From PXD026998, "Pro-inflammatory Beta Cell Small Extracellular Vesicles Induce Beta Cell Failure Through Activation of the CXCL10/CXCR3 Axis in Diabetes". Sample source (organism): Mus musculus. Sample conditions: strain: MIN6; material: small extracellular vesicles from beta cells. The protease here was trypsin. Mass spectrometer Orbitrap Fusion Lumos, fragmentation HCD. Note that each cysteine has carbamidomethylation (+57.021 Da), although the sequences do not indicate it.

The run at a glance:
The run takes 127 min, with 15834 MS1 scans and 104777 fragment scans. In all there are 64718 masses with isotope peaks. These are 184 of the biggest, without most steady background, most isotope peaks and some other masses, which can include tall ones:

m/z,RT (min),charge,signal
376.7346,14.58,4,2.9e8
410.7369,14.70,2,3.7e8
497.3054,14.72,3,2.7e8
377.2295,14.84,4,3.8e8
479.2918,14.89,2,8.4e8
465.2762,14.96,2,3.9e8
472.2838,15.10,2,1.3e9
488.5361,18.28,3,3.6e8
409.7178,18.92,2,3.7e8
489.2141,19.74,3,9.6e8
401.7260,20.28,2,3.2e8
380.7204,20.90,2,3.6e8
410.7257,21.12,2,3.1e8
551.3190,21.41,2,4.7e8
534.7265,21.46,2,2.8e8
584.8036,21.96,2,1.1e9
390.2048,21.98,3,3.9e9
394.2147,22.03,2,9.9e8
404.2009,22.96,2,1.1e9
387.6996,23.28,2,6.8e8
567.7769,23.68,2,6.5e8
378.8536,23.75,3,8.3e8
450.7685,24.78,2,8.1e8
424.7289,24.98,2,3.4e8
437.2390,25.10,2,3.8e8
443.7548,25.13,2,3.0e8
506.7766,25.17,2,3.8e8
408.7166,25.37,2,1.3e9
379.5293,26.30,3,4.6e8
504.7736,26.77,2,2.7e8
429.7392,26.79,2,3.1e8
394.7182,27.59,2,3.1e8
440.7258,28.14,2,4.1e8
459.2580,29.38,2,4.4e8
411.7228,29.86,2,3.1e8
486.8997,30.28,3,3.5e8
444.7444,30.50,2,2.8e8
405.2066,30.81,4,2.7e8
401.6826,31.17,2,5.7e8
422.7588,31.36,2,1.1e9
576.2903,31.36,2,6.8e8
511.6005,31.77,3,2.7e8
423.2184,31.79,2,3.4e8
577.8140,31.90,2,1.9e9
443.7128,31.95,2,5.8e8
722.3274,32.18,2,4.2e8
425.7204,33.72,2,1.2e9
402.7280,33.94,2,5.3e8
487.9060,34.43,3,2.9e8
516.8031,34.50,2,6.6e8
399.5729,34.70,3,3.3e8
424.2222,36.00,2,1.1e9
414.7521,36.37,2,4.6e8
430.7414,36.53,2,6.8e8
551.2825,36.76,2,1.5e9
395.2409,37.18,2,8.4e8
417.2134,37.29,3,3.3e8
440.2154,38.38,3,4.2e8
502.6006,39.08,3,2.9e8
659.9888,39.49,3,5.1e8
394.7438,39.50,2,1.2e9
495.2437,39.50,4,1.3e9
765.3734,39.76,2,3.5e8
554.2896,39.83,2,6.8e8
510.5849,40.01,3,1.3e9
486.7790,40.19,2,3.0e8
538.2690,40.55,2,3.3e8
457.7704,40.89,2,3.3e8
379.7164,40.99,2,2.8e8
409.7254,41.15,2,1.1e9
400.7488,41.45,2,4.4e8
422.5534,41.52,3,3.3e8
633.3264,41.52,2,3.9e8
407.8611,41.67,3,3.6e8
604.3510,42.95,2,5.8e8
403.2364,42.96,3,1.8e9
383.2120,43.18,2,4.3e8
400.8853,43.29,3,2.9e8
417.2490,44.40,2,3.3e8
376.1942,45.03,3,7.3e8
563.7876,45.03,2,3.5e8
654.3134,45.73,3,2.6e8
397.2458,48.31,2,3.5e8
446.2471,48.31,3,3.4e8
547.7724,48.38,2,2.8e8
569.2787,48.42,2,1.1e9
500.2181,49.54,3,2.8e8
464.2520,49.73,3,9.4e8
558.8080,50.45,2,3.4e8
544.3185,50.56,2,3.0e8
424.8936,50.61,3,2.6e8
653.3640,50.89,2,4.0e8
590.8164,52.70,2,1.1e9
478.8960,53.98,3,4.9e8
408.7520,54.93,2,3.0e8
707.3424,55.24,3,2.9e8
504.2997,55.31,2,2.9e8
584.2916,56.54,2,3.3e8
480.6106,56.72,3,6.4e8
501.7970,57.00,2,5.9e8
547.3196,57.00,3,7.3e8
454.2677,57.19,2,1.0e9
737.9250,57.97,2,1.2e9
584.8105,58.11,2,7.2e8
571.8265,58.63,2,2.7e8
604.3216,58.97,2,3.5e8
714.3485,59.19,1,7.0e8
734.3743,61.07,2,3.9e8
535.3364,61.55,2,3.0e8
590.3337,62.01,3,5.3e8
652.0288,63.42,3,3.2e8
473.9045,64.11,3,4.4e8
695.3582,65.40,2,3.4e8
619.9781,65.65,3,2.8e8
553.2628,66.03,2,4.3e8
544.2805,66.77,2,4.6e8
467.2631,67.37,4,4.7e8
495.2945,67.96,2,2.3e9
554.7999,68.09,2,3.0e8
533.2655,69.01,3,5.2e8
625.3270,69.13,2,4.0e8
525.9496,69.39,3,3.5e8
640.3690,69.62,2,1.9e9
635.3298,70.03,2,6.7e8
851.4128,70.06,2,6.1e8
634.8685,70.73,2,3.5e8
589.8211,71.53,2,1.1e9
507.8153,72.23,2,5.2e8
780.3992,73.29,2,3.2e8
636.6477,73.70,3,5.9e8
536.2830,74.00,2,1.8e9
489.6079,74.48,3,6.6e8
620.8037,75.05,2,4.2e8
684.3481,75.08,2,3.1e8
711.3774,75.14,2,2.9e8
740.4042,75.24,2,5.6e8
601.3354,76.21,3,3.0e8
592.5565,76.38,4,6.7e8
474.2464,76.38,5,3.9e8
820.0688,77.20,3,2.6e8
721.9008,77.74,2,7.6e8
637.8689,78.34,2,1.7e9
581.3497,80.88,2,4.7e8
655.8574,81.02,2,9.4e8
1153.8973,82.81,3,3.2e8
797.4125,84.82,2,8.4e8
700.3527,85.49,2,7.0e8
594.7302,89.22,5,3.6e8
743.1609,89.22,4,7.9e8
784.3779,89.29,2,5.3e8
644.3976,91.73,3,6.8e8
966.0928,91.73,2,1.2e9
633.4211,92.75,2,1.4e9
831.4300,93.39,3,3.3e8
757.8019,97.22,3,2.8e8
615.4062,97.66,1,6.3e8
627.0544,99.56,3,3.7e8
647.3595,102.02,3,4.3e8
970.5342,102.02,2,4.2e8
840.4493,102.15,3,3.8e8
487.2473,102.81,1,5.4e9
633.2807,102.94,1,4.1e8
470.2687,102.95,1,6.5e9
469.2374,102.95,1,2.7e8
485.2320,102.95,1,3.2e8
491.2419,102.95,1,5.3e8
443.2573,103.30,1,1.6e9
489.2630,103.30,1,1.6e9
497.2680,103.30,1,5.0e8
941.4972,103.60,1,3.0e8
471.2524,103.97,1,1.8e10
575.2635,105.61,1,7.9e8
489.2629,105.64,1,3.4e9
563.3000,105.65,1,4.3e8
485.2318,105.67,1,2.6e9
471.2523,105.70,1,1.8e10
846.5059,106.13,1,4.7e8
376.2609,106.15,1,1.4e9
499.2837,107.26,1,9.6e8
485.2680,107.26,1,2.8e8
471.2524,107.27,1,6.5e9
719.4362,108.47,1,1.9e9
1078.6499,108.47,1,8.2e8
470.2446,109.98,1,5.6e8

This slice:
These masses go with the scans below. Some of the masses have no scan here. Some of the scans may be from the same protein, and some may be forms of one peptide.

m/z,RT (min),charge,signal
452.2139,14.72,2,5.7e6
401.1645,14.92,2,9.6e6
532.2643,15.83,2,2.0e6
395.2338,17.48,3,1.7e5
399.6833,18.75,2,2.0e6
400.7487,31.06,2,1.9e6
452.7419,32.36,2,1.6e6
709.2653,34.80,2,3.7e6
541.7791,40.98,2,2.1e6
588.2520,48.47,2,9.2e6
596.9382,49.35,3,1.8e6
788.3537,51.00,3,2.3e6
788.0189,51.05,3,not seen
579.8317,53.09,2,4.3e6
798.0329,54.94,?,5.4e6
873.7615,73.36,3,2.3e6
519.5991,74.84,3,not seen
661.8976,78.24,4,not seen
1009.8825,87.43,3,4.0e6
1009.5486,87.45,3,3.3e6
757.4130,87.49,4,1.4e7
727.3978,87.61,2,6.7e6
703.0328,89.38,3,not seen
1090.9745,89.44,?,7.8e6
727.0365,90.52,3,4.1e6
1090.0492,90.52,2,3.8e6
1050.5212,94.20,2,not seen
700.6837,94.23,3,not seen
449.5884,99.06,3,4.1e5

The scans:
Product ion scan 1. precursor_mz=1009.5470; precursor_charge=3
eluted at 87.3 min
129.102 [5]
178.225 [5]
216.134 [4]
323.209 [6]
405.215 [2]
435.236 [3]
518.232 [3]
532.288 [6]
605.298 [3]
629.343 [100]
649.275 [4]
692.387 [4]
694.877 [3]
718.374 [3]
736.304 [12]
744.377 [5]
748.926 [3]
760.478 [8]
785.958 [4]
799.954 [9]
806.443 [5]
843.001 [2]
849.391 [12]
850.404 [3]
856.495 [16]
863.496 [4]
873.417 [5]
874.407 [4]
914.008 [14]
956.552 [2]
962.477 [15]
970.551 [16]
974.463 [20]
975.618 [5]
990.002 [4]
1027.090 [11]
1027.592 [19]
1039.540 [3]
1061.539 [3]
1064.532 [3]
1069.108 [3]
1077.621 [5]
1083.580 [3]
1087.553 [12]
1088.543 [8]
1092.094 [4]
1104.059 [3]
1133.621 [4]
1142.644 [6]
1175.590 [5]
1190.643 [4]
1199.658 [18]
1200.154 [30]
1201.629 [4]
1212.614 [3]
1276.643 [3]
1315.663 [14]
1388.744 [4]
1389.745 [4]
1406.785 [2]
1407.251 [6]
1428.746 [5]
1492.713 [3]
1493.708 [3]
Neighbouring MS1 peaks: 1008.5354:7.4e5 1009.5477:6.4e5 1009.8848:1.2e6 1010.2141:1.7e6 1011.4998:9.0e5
Annotation: 435.236 [y3] | 532.288 [y4] | 629.343 [y5] | 744.377 [y6] | 873.417 [y7] | 974.463 [y8] | 1087.553 [y9] | 1315.663 [y11] | 1428.746 [y12] | 216.134 [b2] | 975.618 [b9] | 1388.744 [b14] | 694.877 [b14^2] | 799.954 [b16^2] | 856.495 [b17^2] | 914.008 [b18^2] | 970.551 [b19^2] | 1027.090 [b20^2] | 1077.621 [b21^2] | 1199.658 [b23^2] | 1069.108 [b21-NH3^2] | 1133.621 [b22-NH3^2] | 1190.643 [b23-H2O^2] | 323.209 [internal KPP] | 1027.592 [b20^2 isotope] | 1200.154 [b23^2 isotope] | 1389.745 [b14 isotope]
Putative IDs:
#1 SKPPKPQVLPDSGGPLIDLLTEDPPPYR | 90%
Protein: M.musculus p12 GAG gene homologue (Q61590)

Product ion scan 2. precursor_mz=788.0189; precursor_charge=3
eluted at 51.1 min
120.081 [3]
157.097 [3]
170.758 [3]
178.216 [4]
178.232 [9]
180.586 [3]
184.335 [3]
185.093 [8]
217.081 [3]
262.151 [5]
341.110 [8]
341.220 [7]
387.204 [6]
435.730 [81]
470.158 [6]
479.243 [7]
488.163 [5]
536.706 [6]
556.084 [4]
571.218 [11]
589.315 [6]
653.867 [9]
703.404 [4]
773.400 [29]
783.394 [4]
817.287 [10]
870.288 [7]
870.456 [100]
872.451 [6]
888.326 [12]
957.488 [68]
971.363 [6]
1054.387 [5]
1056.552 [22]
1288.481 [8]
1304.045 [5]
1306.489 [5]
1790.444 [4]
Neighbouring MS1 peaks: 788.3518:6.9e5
Annotation: 262.151 [y2] | 589.315 [y5] | 773.400 [y7] | 387.204 [y7^2] | 870.456 [y8] | 435.730 [y8^2] | 957.488 [y9] | 479.243 [y9^2] | 1056.552 [y10] | 488.163 [b4] | 817.287 [b7] | 888.326 [b8] | 1306.489 [b12] | 341.110 [b3-H2O] | 470.158 [b4-H2O] | 971.363 [b9-H2O] | 1288.481 [b12-H2O] | 157.097 [internal SP-CO] | 185.093 [internal SP] | 217.081 [internal SE]
Putative IDs:
#1 ENDEEEAATTSEVSPPSPMVSR | 90%
Protein: M.musculus p12 GAG gene homologue (Q61590)

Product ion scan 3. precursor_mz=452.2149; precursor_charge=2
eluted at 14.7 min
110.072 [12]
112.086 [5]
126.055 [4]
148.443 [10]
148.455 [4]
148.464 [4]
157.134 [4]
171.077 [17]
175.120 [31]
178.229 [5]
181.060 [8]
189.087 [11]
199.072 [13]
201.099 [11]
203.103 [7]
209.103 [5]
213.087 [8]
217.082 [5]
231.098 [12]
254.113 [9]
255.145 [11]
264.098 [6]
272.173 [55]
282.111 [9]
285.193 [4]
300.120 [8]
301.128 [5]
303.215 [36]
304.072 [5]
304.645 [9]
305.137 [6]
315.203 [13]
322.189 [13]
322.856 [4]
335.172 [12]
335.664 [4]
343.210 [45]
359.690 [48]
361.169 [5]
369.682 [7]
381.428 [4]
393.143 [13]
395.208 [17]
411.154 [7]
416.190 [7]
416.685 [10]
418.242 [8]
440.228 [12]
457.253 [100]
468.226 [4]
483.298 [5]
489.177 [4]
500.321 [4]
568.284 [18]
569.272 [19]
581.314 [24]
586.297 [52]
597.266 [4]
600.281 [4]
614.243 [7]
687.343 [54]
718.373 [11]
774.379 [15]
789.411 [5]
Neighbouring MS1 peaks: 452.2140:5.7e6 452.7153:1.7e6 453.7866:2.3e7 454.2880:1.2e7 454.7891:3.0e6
Annotation: 175.120 [y1] | 272.173 [y2] | 343.210 [y3] | 457.253 [y4] | 586.297 [y5] | 687.343 [y6] | 774.379 [y7] | 217.082 [b2] | 255.145 [y2-NH3] | 440.228 [y4-NH3] | 568.284 [y5-H2O] | 569.272 [y5-NH3] | 335.172 [y6-H2O^2] | 335.664 [y6-NH3^2] | 199.072 [b2-H2O] | 300.120 [b3-H2O] | 614.243 [b6-H2O] | 189.087 [a2] | 203.103 [internal TE-CO] | 213.087 [internal TE-H2O] | 231.098 [internal TE] | 112.086 [R-NH3 immonium]
Putative IDs:
#1 ESTENAPR | 99%
Protein: Pro-neuropeptide Y (Npy, P57774)

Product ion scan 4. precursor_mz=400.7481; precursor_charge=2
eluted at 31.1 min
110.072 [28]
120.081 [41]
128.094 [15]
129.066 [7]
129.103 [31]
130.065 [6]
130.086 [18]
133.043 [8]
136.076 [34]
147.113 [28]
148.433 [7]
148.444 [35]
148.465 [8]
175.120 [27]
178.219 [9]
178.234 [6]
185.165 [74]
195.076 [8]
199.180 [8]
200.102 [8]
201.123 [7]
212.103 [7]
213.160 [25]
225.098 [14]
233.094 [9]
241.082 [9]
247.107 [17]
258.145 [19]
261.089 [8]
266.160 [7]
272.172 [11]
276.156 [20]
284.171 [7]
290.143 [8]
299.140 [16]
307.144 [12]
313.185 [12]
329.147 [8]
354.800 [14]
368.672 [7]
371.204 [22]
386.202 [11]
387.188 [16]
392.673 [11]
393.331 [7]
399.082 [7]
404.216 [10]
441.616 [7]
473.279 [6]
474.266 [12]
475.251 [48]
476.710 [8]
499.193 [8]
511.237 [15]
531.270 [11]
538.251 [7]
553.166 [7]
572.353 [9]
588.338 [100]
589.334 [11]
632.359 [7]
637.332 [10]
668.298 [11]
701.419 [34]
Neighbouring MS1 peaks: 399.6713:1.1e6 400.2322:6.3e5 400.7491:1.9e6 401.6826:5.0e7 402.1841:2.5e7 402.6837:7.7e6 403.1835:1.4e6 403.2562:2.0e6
Annotation: 147.113 [y1] | 276.156 [y2] | 404.216 [y3] | 475.251 [y4] | 588.338 [y5] | 701.419 [y6] | 213.160 [b2] | 129.103 [y1-H2O] | 130.086 [y1-NH3] | 258.145 [y2-H2O] | 386.202 [y3-H2O] | 387.188 [y3-NH3] | 185.165 [a2] | 313.185 [internal IAQ] | 329.147 [internal AQE]
Putative IDs:
#1 VLIAQEK | 98%
Protein: DNA-directed RNA polymerase II subunit RPB2 (Polr2b, Q8CFI7)

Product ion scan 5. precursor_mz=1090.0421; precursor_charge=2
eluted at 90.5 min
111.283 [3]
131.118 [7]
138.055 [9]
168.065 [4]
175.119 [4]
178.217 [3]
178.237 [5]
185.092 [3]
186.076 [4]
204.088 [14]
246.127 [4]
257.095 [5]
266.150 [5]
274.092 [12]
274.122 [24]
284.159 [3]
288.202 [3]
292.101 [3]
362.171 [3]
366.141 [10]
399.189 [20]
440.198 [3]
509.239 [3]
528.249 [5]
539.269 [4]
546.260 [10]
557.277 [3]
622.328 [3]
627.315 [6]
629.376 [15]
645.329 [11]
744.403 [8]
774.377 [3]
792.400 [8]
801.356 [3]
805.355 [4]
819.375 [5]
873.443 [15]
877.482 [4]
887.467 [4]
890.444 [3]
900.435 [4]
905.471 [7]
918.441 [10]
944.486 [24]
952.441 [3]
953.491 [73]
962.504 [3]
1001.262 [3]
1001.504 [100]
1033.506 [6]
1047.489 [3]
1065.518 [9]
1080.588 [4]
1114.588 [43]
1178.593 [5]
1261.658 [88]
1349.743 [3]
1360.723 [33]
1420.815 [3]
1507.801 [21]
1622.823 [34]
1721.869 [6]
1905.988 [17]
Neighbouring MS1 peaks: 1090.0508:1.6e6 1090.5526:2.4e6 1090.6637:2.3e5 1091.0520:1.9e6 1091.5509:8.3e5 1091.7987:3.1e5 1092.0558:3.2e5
Annotation: 175.119 [y1] | 288.202 [y2] | 629.376 [y6] | 744.403 [y7] | 873.443 [y8] | 944.486 [y9] | 1001.504 [y10] | 1114.588 [y11] | 1261.658 [y12] | 1360.723 [y13] | 1507.801 [y14] | 1622.823 [y15] | 1905.988 [y18] | 953.491 [y18^2] | 1033.506 [y19^2] | 274.122 [b2] | 557.277 [b5] | 819.375 [b7] | 918.441 [b8] | 1065.518 [b9] | 1178.593 [b10] | 622.328 [y12-H2O^2] | 440.198 [b4-H2O] | 539.269 [b5-H2O] | 801.356 [b7-H2O] | 900.435 [b8-H2O] | 1047.489 [b9-H2O] | 246.127 [a2] | 890.444 [a8] | 185.092 [internal PS] | 266.150 [internal PSV-H2O] | 284.159 [internal PSV] | 362.171 [internal VDF] | 399.189 [internal PSVD] | 509.239 [internal DFVF] | 546.260 [internal PSVDF] | 645.329 [internal PSVDFV]
Putative IDs:
#1 LCPSVDFVFLGAEDGGQVLR | 90%

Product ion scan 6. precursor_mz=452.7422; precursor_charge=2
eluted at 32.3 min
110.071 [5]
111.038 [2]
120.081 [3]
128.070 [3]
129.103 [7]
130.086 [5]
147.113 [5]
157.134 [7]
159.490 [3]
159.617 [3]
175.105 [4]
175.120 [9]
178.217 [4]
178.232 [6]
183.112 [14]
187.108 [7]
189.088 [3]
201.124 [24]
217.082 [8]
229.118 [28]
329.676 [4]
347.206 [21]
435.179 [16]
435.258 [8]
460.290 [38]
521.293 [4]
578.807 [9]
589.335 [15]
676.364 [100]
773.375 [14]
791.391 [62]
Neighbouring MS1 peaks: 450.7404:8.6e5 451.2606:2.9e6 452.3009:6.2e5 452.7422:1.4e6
Annotation: 175.120 [y1] | 347.206 [y3] | 460.290 [y4] | 589.335 [y5] | 676.364 [y6] | 791.391 [y7] | 229.118 [b2] | 773.375 [y7-H2O] | 201.124 [a2] | 189.088 [internal SE-CO] | 217.082 [internal SE]
Putative IDs:
#1 LDSELTAR | 99%
Protein: Protein diaphanous homolog 1 (Diaph1, O08808)

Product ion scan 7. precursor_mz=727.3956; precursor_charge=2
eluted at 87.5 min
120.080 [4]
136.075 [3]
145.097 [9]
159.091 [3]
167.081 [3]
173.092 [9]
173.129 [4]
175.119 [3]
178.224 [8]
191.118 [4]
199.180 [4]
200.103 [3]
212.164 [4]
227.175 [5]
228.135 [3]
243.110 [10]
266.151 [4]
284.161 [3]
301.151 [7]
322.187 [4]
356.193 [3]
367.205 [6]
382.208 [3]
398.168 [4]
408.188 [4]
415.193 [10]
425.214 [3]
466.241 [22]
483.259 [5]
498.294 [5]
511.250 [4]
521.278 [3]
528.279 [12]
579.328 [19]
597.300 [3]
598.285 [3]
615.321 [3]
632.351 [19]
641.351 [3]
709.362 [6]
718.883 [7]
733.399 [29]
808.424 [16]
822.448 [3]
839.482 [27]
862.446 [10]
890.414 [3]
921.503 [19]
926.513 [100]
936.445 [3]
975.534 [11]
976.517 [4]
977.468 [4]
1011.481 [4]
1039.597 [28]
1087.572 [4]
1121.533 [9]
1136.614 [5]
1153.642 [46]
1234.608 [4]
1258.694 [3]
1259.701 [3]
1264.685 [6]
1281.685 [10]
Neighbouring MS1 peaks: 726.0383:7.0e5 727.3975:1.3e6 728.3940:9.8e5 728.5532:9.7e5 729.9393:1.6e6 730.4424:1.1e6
Annotation: 175.119 [y1] | 322.187 [y2] | 466.241 [y4] | 579.328 [y5] | 839.482 [y7] | 926.513 [y8] | 1039.597 [y9] | 1153.642 [y10] | 1281.685 [y11] | 641.351 [y11^2] | 173.092 [b2] | 301.151 [b3] | 415.193 [b4] | 528.279 [b5] | 615.321 [b6] | 709.362 [y6-NH3] | 822.448 [y7-NH3] | 1136.614 [y10-NH3] | 1264.685 [y11-NH3] | 632.351 [y11-H2O^2] | 398.168 [b4-NH3] | 511.250 [b5-NH3] | 597.300 [b6-H2O] | 598.285 [b6-NH3] | 145.097 [a2] | 718.883 [parent-NH3^2] | 200.103 [internal AQ] | 228.135 [internal NL] | 243.110 [internal QN] | 356.193 [internal QNL] | 120.080 [F immonium]
Putative IDs:
#1 TAQNLSIFLGSFR | 99%
Protein: Protein diaphanous homolog 1 (Diaph1, O08808)

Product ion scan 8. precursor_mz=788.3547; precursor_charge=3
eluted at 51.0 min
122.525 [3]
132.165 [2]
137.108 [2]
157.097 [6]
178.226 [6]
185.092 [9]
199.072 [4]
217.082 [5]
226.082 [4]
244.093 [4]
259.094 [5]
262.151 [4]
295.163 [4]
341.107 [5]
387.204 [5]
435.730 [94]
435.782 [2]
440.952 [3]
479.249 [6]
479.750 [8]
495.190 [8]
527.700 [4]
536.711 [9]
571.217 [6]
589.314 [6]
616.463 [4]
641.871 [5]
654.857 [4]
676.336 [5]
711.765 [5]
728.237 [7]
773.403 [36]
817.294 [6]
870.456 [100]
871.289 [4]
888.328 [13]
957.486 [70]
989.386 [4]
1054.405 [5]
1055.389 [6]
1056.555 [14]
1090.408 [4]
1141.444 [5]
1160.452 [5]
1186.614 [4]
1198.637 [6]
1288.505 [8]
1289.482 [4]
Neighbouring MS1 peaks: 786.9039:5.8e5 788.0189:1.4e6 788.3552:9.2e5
Annotation: 262.151 [y2] | 589.314 [y5] | 295.163 [y5^2] | 676.336 [y6] | 773.403 [y7] | 387.204 [y7^2] | 870.456 [y8] | 435.730 [y8^2] | 957.486 [y9] | 479.249 [y9^2] | 1056.555 [y10] | 244.093 [b2] | 817.294 [b7] | 888.328 [b8] | 989.386 [b9] | 1090.408 [b10] | 226.082 [b2-H2O] | 341.107 [b3-H2O] | 728.237 [b6-H2O] | 871.289 [b8-NH3] | 1288.505 [b12-H2O] | 1289.482 [b12-NH3] | 157.097 [internal SP-CO] | 185.092 [internal SP] | 199.072 [internal SE-H2O] | 217.082 [internal SE] | 259.094 [internal EE] | 479.750 [y9^2 isotope]
Putative IDs:
#1 ENDEEEAATTSEVSPPSPMVSR with an M+1 precursor | 99%
Protein: M.musculus p12 GAG gene homologue (Q61590)

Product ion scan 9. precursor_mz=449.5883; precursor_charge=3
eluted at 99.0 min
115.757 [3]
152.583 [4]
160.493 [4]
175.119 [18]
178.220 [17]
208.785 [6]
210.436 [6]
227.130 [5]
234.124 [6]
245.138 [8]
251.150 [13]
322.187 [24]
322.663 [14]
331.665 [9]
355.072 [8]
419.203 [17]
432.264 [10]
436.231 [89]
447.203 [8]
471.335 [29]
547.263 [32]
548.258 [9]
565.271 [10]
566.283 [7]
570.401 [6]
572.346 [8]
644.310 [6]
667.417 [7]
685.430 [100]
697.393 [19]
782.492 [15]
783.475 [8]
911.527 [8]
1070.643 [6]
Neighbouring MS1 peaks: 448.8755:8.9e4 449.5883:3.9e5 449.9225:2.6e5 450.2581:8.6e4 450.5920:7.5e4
Annotation: 175.119 [y1] | 322.187 [y2] | 436.231 [y4] | 565.271 [y5] | 331.665 [y6^2] | 685.430 [b6] | 782.492 [b7] | 911.527 [b8] | 419.203 [y4-NH3] | 547.263 [y5-H2O] | 644.310 [y6-H2O] | 322.663 [y6-H2O^2] | 667.417 [b6-H2O]
Putative IDs:
#1 STVIRKPEGGFR | 60%
Protein: Plasma membrane calcium-transporting ATPase 4 (Atp2b4, Q6Q477), if the peptide is right

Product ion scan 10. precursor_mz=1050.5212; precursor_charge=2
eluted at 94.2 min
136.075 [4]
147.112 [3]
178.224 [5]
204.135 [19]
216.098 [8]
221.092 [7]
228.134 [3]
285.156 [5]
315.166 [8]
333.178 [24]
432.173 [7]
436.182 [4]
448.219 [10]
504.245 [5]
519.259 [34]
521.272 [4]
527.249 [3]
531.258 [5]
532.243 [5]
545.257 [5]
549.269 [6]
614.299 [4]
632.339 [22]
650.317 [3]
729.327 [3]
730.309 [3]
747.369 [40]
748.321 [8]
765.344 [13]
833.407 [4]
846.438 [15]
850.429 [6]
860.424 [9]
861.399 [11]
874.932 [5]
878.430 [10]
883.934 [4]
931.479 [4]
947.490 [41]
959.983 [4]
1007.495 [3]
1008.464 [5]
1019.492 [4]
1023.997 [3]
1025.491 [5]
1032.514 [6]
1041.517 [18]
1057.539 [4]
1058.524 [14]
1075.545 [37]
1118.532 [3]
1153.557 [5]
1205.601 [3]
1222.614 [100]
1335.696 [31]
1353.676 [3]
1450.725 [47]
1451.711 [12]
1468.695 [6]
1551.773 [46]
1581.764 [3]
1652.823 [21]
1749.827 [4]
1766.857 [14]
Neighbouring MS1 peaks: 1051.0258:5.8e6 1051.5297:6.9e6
Annotation: 147.112 [y1] | 204.135 [y2] | 333.178 [y3] | 519.259 [y4] | 632.339 [y5] | 747.369 [y6] | 846.438 [y7] | 947.490 [y8] | 1075.545 [y9] | 1222.614 [y10] | 1335.696 [y11] | 1450.725 [y12] | 1551.773 [y13] | 1652.823 [y14] | 1766.857 [y15] | 883.934 [y15^2] | 221.092 [b2] | 448.219 [b4] | 549.269 [b5] | 650.317 [b6] | 765.344 [b7] | 878.430 [b8] | 1025.491 [b9] | 1153.557 [b10] | 1353.676 [b12] | 1468.695 [b13] | 315.166 [y3-H2O] | 1057.539 [y9-H2O] | 1058.524 [y9-NH3] | 1205.601 [y10-NH3] | 874.932 [y15-H2O^2] | 931.479 [y16-H2O^2] | 959.983 [y17-H2O^2] | 531.258 [b5-H2O] | 532.243 [b5-NH3] | 748.321 [b7-NH3] | 860.424 [b8-H2O] | 861.399 [b8-NH3] | 1007.495 [b9-H2O] | 1008.464 [b9-NH3] | 521.272 [a5] | 850.429 [a8] | 1041.517 [parent-H2O^2] | 216.098 [internal NT] | 228.134 [internal IN] | 285.156 [internal GIN] | 432.173 [internal NTTD] | 504.245 [internal DIFQ] | 136.075 [Y immonium]
Putative IDs:
#1 YGINTTDIFQTVDLWEGK | 99%
Protein: Transgelin-2 (Tagln2, Q9WVA4)

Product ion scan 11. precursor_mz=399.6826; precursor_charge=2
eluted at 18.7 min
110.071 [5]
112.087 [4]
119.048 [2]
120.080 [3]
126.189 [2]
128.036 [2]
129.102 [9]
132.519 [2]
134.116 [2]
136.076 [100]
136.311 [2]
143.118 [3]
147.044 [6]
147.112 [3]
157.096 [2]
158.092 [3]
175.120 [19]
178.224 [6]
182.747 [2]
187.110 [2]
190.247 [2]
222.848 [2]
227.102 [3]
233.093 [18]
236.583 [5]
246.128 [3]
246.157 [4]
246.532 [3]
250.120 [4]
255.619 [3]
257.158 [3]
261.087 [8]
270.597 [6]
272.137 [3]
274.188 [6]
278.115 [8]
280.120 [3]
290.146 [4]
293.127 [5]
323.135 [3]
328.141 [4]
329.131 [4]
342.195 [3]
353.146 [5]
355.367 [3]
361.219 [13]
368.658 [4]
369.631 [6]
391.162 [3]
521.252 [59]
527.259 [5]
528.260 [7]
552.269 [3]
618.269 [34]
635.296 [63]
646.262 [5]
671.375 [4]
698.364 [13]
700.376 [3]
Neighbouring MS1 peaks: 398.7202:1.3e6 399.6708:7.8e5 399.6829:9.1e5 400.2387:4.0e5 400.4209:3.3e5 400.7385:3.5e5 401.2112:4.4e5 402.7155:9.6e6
Annotation: 175.120 [y1] | 521.252 [y5] | 635.296 [y6] | 278.115 [b2] | 158.092 [y1-NH3] | 618.269 [y6-NH3] | 261.087 [b2-NH3] | 250.120 [a2] | 391.162 [parent-NH3^2] | 112.087 [R-NH3 immonium] | 136.076 [Y immonium]
Putative IDs:
#1 YNAAM[Oxidation]GR | 75%
Protein: SH3 domain-binding protein 5 (Sh3bp5, Q9Z131), if the peptide is right

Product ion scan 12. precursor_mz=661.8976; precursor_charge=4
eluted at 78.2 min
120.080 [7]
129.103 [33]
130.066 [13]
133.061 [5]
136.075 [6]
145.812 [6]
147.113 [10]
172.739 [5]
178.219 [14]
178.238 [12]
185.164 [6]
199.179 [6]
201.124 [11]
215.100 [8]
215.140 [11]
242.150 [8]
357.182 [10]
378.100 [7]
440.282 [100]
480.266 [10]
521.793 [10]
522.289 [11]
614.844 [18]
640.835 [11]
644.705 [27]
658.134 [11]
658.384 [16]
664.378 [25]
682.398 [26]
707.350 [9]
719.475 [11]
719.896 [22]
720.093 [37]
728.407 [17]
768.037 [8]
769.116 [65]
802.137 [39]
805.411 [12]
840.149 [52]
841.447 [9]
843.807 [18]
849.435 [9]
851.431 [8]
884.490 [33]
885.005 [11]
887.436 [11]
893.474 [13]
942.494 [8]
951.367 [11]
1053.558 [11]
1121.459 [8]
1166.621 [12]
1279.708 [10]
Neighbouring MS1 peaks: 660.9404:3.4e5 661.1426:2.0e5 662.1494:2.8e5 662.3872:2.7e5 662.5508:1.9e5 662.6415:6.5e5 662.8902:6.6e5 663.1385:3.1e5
Annotation: none
Putative IDs: not identified

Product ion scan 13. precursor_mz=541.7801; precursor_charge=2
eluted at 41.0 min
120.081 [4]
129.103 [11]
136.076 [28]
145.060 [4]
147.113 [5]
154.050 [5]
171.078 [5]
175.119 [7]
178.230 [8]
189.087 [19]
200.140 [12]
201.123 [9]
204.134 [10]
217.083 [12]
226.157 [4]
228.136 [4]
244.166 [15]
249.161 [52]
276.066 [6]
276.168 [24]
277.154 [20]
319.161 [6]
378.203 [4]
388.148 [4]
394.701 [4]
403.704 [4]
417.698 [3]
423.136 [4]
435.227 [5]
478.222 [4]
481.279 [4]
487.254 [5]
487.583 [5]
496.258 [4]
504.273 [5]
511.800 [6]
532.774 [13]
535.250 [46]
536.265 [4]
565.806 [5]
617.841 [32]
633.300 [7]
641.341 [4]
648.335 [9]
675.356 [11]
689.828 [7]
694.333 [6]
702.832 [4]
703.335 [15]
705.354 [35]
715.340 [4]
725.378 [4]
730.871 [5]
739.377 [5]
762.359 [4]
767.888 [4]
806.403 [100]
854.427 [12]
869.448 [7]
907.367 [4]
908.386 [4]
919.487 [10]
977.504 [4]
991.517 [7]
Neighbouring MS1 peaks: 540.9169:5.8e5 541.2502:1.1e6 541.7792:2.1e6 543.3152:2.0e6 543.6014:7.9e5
Annotation: 175.119 [y1] | 276.168 [y2] | 478.222 [y4] | 535.250 [y5] | 648.335 [y6] | 705.354 [y7] | 806.403 [y8] | 403.704 [y8^2] | 919.487 [y9] | 277.154 [b2] | 378.203 [b3] | 435.227 [b4] | 394.701 [y8-H2O^2] | 249.161 [a2] | 532.774 [parent-H2O^2] | 145.060 [internal GS] | 189.087 [internal DT-CO] | 217.083 [internal DT] | 228.136 [internal GIG] | 136.076 [Y immonium]
Putative IDs:
#1 YLTGIGSDTR | 99%
Protein: Exostosin-1 (Ext1, P97464)

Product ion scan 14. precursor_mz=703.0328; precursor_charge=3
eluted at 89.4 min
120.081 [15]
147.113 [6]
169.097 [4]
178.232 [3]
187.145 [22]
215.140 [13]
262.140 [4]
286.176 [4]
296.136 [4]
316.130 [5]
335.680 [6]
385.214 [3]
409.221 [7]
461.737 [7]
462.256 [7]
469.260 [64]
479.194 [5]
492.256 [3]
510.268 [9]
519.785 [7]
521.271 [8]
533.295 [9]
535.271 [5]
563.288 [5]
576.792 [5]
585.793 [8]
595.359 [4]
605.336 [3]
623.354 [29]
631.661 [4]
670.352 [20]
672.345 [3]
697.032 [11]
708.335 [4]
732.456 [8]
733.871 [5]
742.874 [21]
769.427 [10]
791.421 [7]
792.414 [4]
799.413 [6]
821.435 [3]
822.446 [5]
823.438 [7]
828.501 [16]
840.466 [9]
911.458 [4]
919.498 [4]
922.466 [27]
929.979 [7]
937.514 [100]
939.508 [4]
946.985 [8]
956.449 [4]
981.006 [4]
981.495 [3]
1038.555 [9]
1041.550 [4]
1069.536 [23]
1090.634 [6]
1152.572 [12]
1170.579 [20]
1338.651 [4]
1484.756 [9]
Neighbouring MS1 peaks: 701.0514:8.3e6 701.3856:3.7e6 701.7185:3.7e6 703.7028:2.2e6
Annotation: 147.113 [y1] | 262.140 [y2] | 462.256 [y4] | 533.295 [y5] | 670.352 [y6] | 335.680 [y6^2] | 769.427 [y7] | 385.214 [y7^2] | 840.466 [y8] | 937.514 [y9] | 469.260 [y9^2] | 1038.555 [y10] | 519.785 [y10^2] | 1484.756 [y14] | 742.874 [y14^2] | 799.413 [y15^2] | 911.458 [y17^2] | 946.985 [y18^2] | 631.661 [y18^3] | 215.140 [b2] | 286.176 [b3] | 510.268 [b5] | 623.354 [b6] | 922.466 [b9] | 461.737 [b9^2] | 1069.536 [b10] | 535.271 [b10^2] | 1170.579 [b11] | 585.793 [b11^2] | 1338.651 [b13] | 981.006 [b19^2] | 822.446 [y8-H2O] | 823.438 [y8-NH3] | 919.498 [y9-H2O] | 733.871 [y14-H2O^2] | 492.256 [b5-H2O] | 605.336 [b6-H2O] | 1152.572 [b11-H2O] | 576.792 [b11-H2O^2] | 187.145 [a2] | 595.359 [a6] | 697.032 [parent-H2O^3] | 169.097 [internal PA] | 296.136 [internal ASH] | 409.221 [internal LASH] | 120.081 [F immonium]
Putative IDs:
#1 TLASHLPSDFTPAVHASLDK | 99%

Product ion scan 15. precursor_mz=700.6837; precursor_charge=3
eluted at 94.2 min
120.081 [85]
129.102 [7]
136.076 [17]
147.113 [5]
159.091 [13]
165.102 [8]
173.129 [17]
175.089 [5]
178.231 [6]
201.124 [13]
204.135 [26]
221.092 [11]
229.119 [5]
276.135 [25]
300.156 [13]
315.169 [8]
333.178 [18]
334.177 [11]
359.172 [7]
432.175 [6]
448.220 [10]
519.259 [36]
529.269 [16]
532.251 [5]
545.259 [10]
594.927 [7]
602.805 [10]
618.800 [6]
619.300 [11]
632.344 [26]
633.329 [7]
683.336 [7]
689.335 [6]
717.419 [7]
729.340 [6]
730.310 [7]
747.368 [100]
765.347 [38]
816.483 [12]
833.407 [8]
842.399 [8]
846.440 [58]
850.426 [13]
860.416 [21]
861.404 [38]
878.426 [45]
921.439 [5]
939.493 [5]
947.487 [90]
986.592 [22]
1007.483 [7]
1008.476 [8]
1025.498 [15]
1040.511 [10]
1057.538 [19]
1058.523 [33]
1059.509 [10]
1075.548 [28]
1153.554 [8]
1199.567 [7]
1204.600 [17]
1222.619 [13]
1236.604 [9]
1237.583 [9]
The same neutral mass as scan 10, in a different charge state and at about the same time. The peaks in common include that scan's y3, y4, y5, y6, y7, y8, y9 and y10.
Annotation: 147.113 [y1] | 204.135 [y2] | 333.178 [y3] | 519.259 [y4] | 632.344 [y5] | 747.368 [y6] | 846.440 [y7] | 947.487 [y8] | 1075.548 [y9] | 1222.619 [y10] | 221.092 [b2] | 334.177 [b3] | 448.220 [b4] | 765.347 [b7] | 878.426 [b8] | 1025.498 [b9] | 1153.554 [b10] | 129.102 [y1-H2O] | 315.169 [y3-H2O] | 1057.538 [y9-H2O] | 1058.523 [y9-NH3] | 529.269 [y9-H2O^2] | 1204.600 [y10-H2O] | 602.805 [y10-H2O^2] | 860.416 [b8-H2O] | 861.404 [b8-NH3] | 1007.483 [b9-H2O] | 1008.476 [b9-NH3] | 1236.604 [b11-H2O] | 1237.583 [b11-NH3] | 173.129 [internal TV-CO] | 201.124 [internal TV] | 229.119 [internal DI] | 276.135 [internal FQ] | 432.175 [internal NTTD] | 120.081 [F immonium] | 136.076 [Y immonium] | 159.091 [W immonium]
Putative IDs:
#1 YGINTTDIFQTVDLWEGK | 99%
Protein: Transgelin-2 (Tagln2, Q9WVA4)

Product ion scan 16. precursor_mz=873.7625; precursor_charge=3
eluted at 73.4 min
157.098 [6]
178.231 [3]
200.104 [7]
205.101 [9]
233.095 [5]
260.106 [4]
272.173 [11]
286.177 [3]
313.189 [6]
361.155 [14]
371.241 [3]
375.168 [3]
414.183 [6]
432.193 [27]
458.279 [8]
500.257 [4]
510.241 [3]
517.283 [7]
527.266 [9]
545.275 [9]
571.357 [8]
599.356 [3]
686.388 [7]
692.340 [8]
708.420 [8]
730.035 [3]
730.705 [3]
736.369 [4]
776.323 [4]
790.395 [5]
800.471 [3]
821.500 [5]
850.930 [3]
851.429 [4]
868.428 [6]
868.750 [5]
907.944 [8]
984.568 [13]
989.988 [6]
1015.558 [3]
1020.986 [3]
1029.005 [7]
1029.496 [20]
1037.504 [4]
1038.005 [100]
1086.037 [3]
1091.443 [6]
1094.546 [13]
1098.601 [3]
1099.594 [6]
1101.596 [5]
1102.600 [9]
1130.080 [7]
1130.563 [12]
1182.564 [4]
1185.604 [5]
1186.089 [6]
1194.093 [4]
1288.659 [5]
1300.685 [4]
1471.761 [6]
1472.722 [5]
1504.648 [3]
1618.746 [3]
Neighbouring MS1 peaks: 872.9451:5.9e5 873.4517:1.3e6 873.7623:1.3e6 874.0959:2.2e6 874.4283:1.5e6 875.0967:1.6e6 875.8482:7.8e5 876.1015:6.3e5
Annotation: 272.173 [y2] | 371.241 [y3] | 458.279 [y4] | 571.357 [y5] | 708.420 [y6] | 821.500 [y7] | 984.568 [y8] | 1099.594 [y9] | 1300.685 [y11] | 736.369 [y13^2] | 850.930 [y15^2] | 907.944 [y16^2] | 1038.005 [y18^2] | 1094.546 [y19^2] | 1194.093 [y21^2] | 233.095 [b2] | 361.155 [b3] | 432.193 [b4] | 545.275 [b5] | 1029.005 [y18-H2O^2] | 1029.496 [y18-NH3^2] | 1086.037 [y19-NH3^2] | 414.183 [b4-H2O] | 527.266 [b5-H2O] | 205.101 [a2] | 517.283 [a5] | 200.104 [internal QA] | 260.106 [internal MQ] | 313.189 [internal QAL] | 375.168 [internal PYN] | 851.429 [y15^2 isotope]
Putative IDs:
#1 TMQALPYNTQGNSNN[Deamidated]YLHLSVPR | 85%
#2 TMQALPYNTQGNSN[Deamidated]NYLHLSVPR | 10%

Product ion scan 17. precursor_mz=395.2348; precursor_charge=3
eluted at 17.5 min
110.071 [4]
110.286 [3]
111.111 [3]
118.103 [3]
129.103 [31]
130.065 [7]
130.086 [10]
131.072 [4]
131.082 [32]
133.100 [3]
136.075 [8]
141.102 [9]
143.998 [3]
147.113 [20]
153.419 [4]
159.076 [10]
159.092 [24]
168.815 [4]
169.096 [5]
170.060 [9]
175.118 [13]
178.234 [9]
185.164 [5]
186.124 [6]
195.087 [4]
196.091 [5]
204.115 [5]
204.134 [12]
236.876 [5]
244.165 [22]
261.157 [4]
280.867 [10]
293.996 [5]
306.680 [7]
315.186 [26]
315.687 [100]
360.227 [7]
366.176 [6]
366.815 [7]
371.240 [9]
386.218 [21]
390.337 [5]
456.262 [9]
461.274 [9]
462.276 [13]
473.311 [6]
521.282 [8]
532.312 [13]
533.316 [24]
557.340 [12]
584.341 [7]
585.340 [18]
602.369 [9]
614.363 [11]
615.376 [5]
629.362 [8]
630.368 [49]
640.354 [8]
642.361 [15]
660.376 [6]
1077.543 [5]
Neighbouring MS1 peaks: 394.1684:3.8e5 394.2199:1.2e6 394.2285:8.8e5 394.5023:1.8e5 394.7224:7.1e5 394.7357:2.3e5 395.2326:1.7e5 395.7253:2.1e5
Annotation: none
Putative IDs: no reliable match

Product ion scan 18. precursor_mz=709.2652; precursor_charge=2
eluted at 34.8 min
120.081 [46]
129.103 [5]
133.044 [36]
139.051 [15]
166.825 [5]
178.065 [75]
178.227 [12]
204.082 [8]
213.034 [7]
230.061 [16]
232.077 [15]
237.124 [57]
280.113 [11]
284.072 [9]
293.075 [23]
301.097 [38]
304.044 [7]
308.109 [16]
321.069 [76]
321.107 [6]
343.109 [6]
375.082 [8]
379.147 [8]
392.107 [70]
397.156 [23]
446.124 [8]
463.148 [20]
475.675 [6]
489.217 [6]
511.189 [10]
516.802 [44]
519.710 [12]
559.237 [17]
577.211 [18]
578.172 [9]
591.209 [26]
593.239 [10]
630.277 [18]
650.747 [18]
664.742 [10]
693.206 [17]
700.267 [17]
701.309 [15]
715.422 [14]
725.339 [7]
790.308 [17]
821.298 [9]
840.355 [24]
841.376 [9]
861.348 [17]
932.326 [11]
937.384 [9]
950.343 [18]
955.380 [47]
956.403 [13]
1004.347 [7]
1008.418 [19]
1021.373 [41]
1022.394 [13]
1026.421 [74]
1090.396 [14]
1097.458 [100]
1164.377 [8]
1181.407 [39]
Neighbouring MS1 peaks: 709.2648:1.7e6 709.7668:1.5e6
Annotation: 237.124 [y2] | 397.156 [y3] | 725.339 [y6] | 840.355 [y7] | 955.380 [y8] | 1026.421 [y9] | 1097.458 [y10] | 321.069 [b2] | 392.107 [b3] | 463.148 [b4] | 578.172 [b5] | 693.206 [b6] | 821.298 [b7] | 950.343 [b8] | 475.675 [b8^2] | 1021.373 [b9] | 511.189 [b9^2] | 1181.407 [b10] | 591.209 [b10^2] | 664.742 [b11^2] | 379.147 [y3-H2O] | 937.384 [y8-H2O] | 1008.418 [y9-H2O] | 932.326 [b8-H2O] | 1004.347 [b9-NH3] | 1164.377 [b10-NH3] | 133.044 [a1] | 293.075 [a2] | 700.267 [parent-H2O^2] | 204.082 [internal CA-CO] | 232.077 [internal CA] | 280.113 [internal CF-CO] | 308.109 [internal CF] | 489.217 [internal KEAC] | 120.081 [F immonium]
Putative IDs:
#1 CCAADDKEACFA | 99%

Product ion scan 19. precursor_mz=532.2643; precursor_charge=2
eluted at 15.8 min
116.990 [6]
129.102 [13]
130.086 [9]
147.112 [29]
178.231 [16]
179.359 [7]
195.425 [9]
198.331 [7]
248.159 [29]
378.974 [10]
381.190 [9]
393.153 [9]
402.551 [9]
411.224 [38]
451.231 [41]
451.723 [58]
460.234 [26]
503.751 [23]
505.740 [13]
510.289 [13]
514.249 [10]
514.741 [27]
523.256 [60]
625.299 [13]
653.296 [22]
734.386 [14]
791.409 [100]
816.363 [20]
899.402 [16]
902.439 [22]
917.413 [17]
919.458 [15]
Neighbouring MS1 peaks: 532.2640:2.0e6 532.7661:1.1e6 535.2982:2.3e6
Annotation: 147.112 [y1] | 248.159 [y2] | 411.224 [y3] | 510.289 [y4] | 734.386 [y6] | 791.409 [y7] | 919.458 [y8] | 460.234 [y8^2] | 503.751 [y9^2] | 653.296 [b7] | 816.363 [b8] | 917.413 [b9] | 129.102 [y1-H2O] | 130.086 [y1-NH3] | 902.439 [y8-NH3] | 451.231 [y8-H2O^2] | 451.723 [y8-NH3^2] | 899.402 [b9-H2O] | 523.256 [parent-H2O^2] | 381.190 [internal GSHV]
Putative IDs:
#1 GSQGSHVYTK | 99%

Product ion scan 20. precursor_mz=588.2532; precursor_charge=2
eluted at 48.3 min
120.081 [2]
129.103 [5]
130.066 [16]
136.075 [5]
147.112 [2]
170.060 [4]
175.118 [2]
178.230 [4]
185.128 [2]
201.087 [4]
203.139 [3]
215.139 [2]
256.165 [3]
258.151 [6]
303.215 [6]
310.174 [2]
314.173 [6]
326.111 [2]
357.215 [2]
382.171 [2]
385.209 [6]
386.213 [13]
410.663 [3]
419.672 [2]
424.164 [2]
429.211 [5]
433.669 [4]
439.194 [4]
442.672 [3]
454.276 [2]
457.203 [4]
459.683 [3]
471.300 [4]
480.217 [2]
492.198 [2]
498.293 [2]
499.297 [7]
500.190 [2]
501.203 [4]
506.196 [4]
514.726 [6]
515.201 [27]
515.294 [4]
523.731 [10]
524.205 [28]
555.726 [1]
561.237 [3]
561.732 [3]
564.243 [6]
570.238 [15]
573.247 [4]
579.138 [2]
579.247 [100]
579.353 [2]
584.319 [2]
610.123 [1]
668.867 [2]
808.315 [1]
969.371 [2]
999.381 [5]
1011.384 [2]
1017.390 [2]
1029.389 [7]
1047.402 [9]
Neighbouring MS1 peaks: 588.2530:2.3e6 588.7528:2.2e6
Annotation: none
Putative IDs: no peptide assigned

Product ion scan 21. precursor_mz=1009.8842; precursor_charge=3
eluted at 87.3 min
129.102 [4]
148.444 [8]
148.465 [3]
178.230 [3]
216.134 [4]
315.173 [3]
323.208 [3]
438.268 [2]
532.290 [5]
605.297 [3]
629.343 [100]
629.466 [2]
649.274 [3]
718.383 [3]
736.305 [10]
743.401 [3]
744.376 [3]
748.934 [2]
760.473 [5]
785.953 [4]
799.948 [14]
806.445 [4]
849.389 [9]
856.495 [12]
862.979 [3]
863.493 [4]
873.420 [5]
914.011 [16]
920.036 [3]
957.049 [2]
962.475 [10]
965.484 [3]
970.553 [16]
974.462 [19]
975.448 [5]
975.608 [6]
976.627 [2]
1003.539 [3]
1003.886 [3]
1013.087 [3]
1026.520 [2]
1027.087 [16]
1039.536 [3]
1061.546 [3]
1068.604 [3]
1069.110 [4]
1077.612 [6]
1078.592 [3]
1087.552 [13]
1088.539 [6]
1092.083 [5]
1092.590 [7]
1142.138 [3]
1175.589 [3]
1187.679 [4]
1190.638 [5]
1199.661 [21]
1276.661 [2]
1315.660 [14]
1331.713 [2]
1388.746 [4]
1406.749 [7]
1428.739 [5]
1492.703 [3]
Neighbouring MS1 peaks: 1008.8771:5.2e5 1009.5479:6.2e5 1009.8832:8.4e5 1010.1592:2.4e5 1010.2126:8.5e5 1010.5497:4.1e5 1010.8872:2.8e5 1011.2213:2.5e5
Annotation: 532.290 [y4] | 629.343 [y5] | 315.173 [y5^2] | 744.376 [y6] | 873.420 [y7] | 974.462 [y8] | 1087.552 [y9] | 1315.660 [y11] | 1428.739 [y12] | 1026.520 [y19^2] | 216.134 [b2] | 975.608 [b9] | 1187.679 [b11] | 1331.713 [b13] | 1388.746 [b14] | 743.401 [b15^2] | 799.948 [b16^2] | 856.495 [b17^2] | 914.011 [b18^2] | 970.553 [b19^2] | 1027.087 [b20^2] | 1077.612 [b21^2] | 1142.138 [b22^2] | 1199.661 [b23^2] | 1068.604 [b21-H2O^2] | 1069.110 [b21-NH3^2] | 1190.638 [b23-H2O^2] | 1003.539 [parent-H2O^3] | 1003.886 [parent-NH3^3] | 323.208 [internal KPP]
Putative IDs:
#1 SKPPKPQVLPDSGGPLIDLLTEDPPPYR with an M+1 precursor | 99%
Protein: M.musculus p12 GAG gene homologue (Q61590)

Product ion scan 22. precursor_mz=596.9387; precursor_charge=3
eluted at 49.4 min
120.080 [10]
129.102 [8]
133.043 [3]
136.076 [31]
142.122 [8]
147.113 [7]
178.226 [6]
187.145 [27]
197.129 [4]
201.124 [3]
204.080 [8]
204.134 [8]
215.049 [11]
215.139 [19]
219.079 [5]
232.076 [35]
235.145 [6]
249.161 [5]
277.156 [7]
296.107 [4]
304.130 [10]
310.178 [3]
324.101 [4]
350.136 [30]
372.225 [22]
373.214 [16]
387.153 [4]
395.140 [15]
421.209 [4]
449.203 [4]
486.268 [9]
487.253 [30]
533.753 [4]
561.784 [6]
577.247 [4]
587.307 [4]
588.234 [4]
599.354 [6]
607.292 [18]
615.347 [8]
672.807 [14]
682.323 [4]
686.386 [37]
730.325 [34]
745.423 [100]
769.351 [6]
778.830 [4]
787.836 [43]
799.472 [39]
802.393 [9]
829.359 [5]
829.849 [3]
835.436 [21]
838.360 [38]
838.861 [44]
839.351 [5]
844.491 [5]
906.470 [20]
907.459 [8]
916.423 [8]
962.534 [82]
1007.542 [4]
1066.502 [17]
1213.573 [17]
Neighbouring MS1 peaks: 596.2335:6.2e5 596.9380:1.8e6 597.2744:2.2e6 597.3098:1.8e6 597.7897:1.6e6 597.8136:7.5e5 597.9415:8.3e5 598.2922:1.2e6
Annotation: 147.113 [y1] | 204.134 [y2] | 487.253 [y5] | 615.347 [y6] | 835.436 [y8] | 906.470 [y9] | 1066.502 [y10] | 533.753 [y10^2] | 1213.573 [y11] | 607.292 [y11^2] | 672.807 [y12^2] | 730.325 [y13^2] | 787.836 [y14^2] | 838.360 [y15^2] | 215.139 [b2] | 129.102 [y1-H2O] | 778.830 [y14-H2O^2] | 829.359 [y15-H2O^2] | 829.849 [y15-NH3^2] | 197.129 [b2-H2O] | 187.145 [a2] | 120.080 [F immonium] | 133.043 [C(cam) immonium] | 136.076 [Y immonium] | 838.861 [y15^2 isotope]
Putative IDs:
#1 ITDN[Deamidated]MFCAGYKPGEGK | 99%

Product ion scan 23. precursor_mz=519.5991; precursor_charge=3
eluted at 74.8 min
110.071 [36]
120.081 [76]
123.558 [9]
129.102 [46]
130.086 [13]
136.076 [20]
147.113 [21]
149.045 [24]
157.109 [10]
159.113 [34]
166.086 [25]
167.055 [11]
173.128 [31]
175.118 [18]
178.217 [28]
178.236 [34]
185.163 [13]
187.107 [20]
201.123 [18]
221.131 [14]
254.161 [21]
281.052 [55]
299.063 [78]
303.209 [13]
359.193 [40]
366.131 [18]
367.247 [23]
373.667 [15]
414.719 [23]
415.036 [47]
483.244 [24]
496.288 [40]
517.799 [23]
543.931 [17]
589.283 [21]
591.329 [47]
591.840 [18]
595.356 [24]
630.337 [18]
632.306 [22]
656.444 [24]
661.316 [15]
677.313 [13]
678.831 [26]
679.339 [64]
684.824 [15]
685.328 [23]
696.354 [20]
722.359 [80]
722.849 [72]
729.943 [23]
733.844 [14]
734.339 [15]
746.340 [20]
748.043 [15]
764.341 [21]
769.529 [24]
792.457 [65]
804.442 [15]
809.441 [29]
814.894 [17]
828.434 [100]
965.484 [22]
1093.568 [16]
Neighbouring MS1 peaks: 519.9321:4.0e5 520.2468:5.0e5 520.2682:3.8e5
Annotation: 147.113 [y1] | 359.193 [y3] | 632.306 [y5] | 828.434 [y7] | 414.719 [y7^2] | 965.484 [y8] | 483.244 [y8^2] | 678.831 [y11^2] | 722.359 [y12^2] | 201.123 [b2] | 129.102 [y1-H2O] | 130.086 [y1-NH3] | 173.128 [a2] | 366.131 [internal SDY] | 110.071 [H immonium] | 136.076 [Y immonium]
Putative IDs:
#1 LSDYIHPVCLPDK | 99%

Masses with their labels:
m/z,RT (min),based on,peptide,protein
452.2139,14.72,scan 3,ESTENAPR,Npy
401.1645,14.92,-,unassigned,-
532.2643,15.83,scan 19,GSQGSHVYTK,-
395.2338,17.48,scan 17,unassigned,-
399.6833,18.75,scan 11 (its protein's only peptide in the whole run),YNAAM[Oxidation]GR (uncertain),"Sh3bp5, if the peptide is right (rests on one peptide)"
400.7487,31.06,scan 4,VLIAQEK,Polr2b
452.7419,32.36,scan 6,LDSELTAR,Diaph1
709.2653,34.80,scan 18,CCAADDKEACFA,-
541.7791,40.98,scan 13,YLTGIGSDTR,Ext1
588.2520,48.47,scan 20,unassigned,-
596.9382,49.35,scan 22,ITDN[Deamidated]MFCAGYKPGEGK,-
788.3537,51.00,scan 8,ENDEEEAATTSEVSPPSPMVSR with an M+1 precursor,M.musculus p12 GAG gene homologue (Q61590)
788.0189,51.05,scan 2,ENDEEEAATTSEVSPPSPMVSR,M.musculus p12 GAG gene homologue (Q61590)
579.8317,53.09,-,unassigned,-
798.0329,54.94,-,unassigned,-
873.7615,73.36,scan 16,TMQALPYNTQGNSNN[Deamidated]YLHLSVPR (site uncertain),-
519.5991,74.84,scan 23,LSDYIHPVCLPDK,-
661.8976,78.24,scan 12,unassigned,-
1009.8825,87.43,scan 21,SKPPKPQVLPDSGGPLIDLLTEDPPPYR with an M+1 precursor,M.musculus p12 GAG gene homologue (Q61590)
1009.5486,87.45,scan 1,SKPPKPQVLPDSGGPLIDLLTEDPPPYR,M.musculus p12 GAG gene homologue (Q61590)
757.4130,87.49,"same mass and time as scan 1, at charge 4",SKPPKPQVLPDSGGPLIDLLTEDPPPYR,M.musculus p12 GAG gene homologue (Q61590)
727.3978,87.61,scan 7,TAQNLSIFLGSFR,Diaph1
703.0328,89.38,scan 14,TLASHLPSDFTPAVHASLDK,-
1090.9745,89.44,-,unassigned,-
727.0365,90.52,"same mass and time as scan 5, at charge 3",LCPSVDFVFLGAEDGGQVLR,-
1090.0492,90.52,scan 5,LCPSVDFVFLGAEDGGQVLR,-
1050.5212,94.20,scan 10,YGINTTDIFQTVDLWEGK,Tagln2
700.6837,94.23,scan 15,YGINTTDIFQTVDLWEGK,Tagln2
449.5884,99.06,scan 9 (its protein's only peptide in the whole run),STVIRKPEGGFR (uncertain),"Atp2b4, if the peptide is right (rests on one peptide)"

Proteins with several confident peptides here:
- Scans 1, 2, 8 and 21: 2 peptides of M.musculus p12 GAG gene homologue (Q61590). These scans cover residues 9-36 and 45-66 of its 83 residues.
- Scans 6 and 7: 2 peptides of Protein diaphanous homolog 1 (Diaph1, O08808). These scans cover residues 479-486 and 839-851 of its 1255 residues.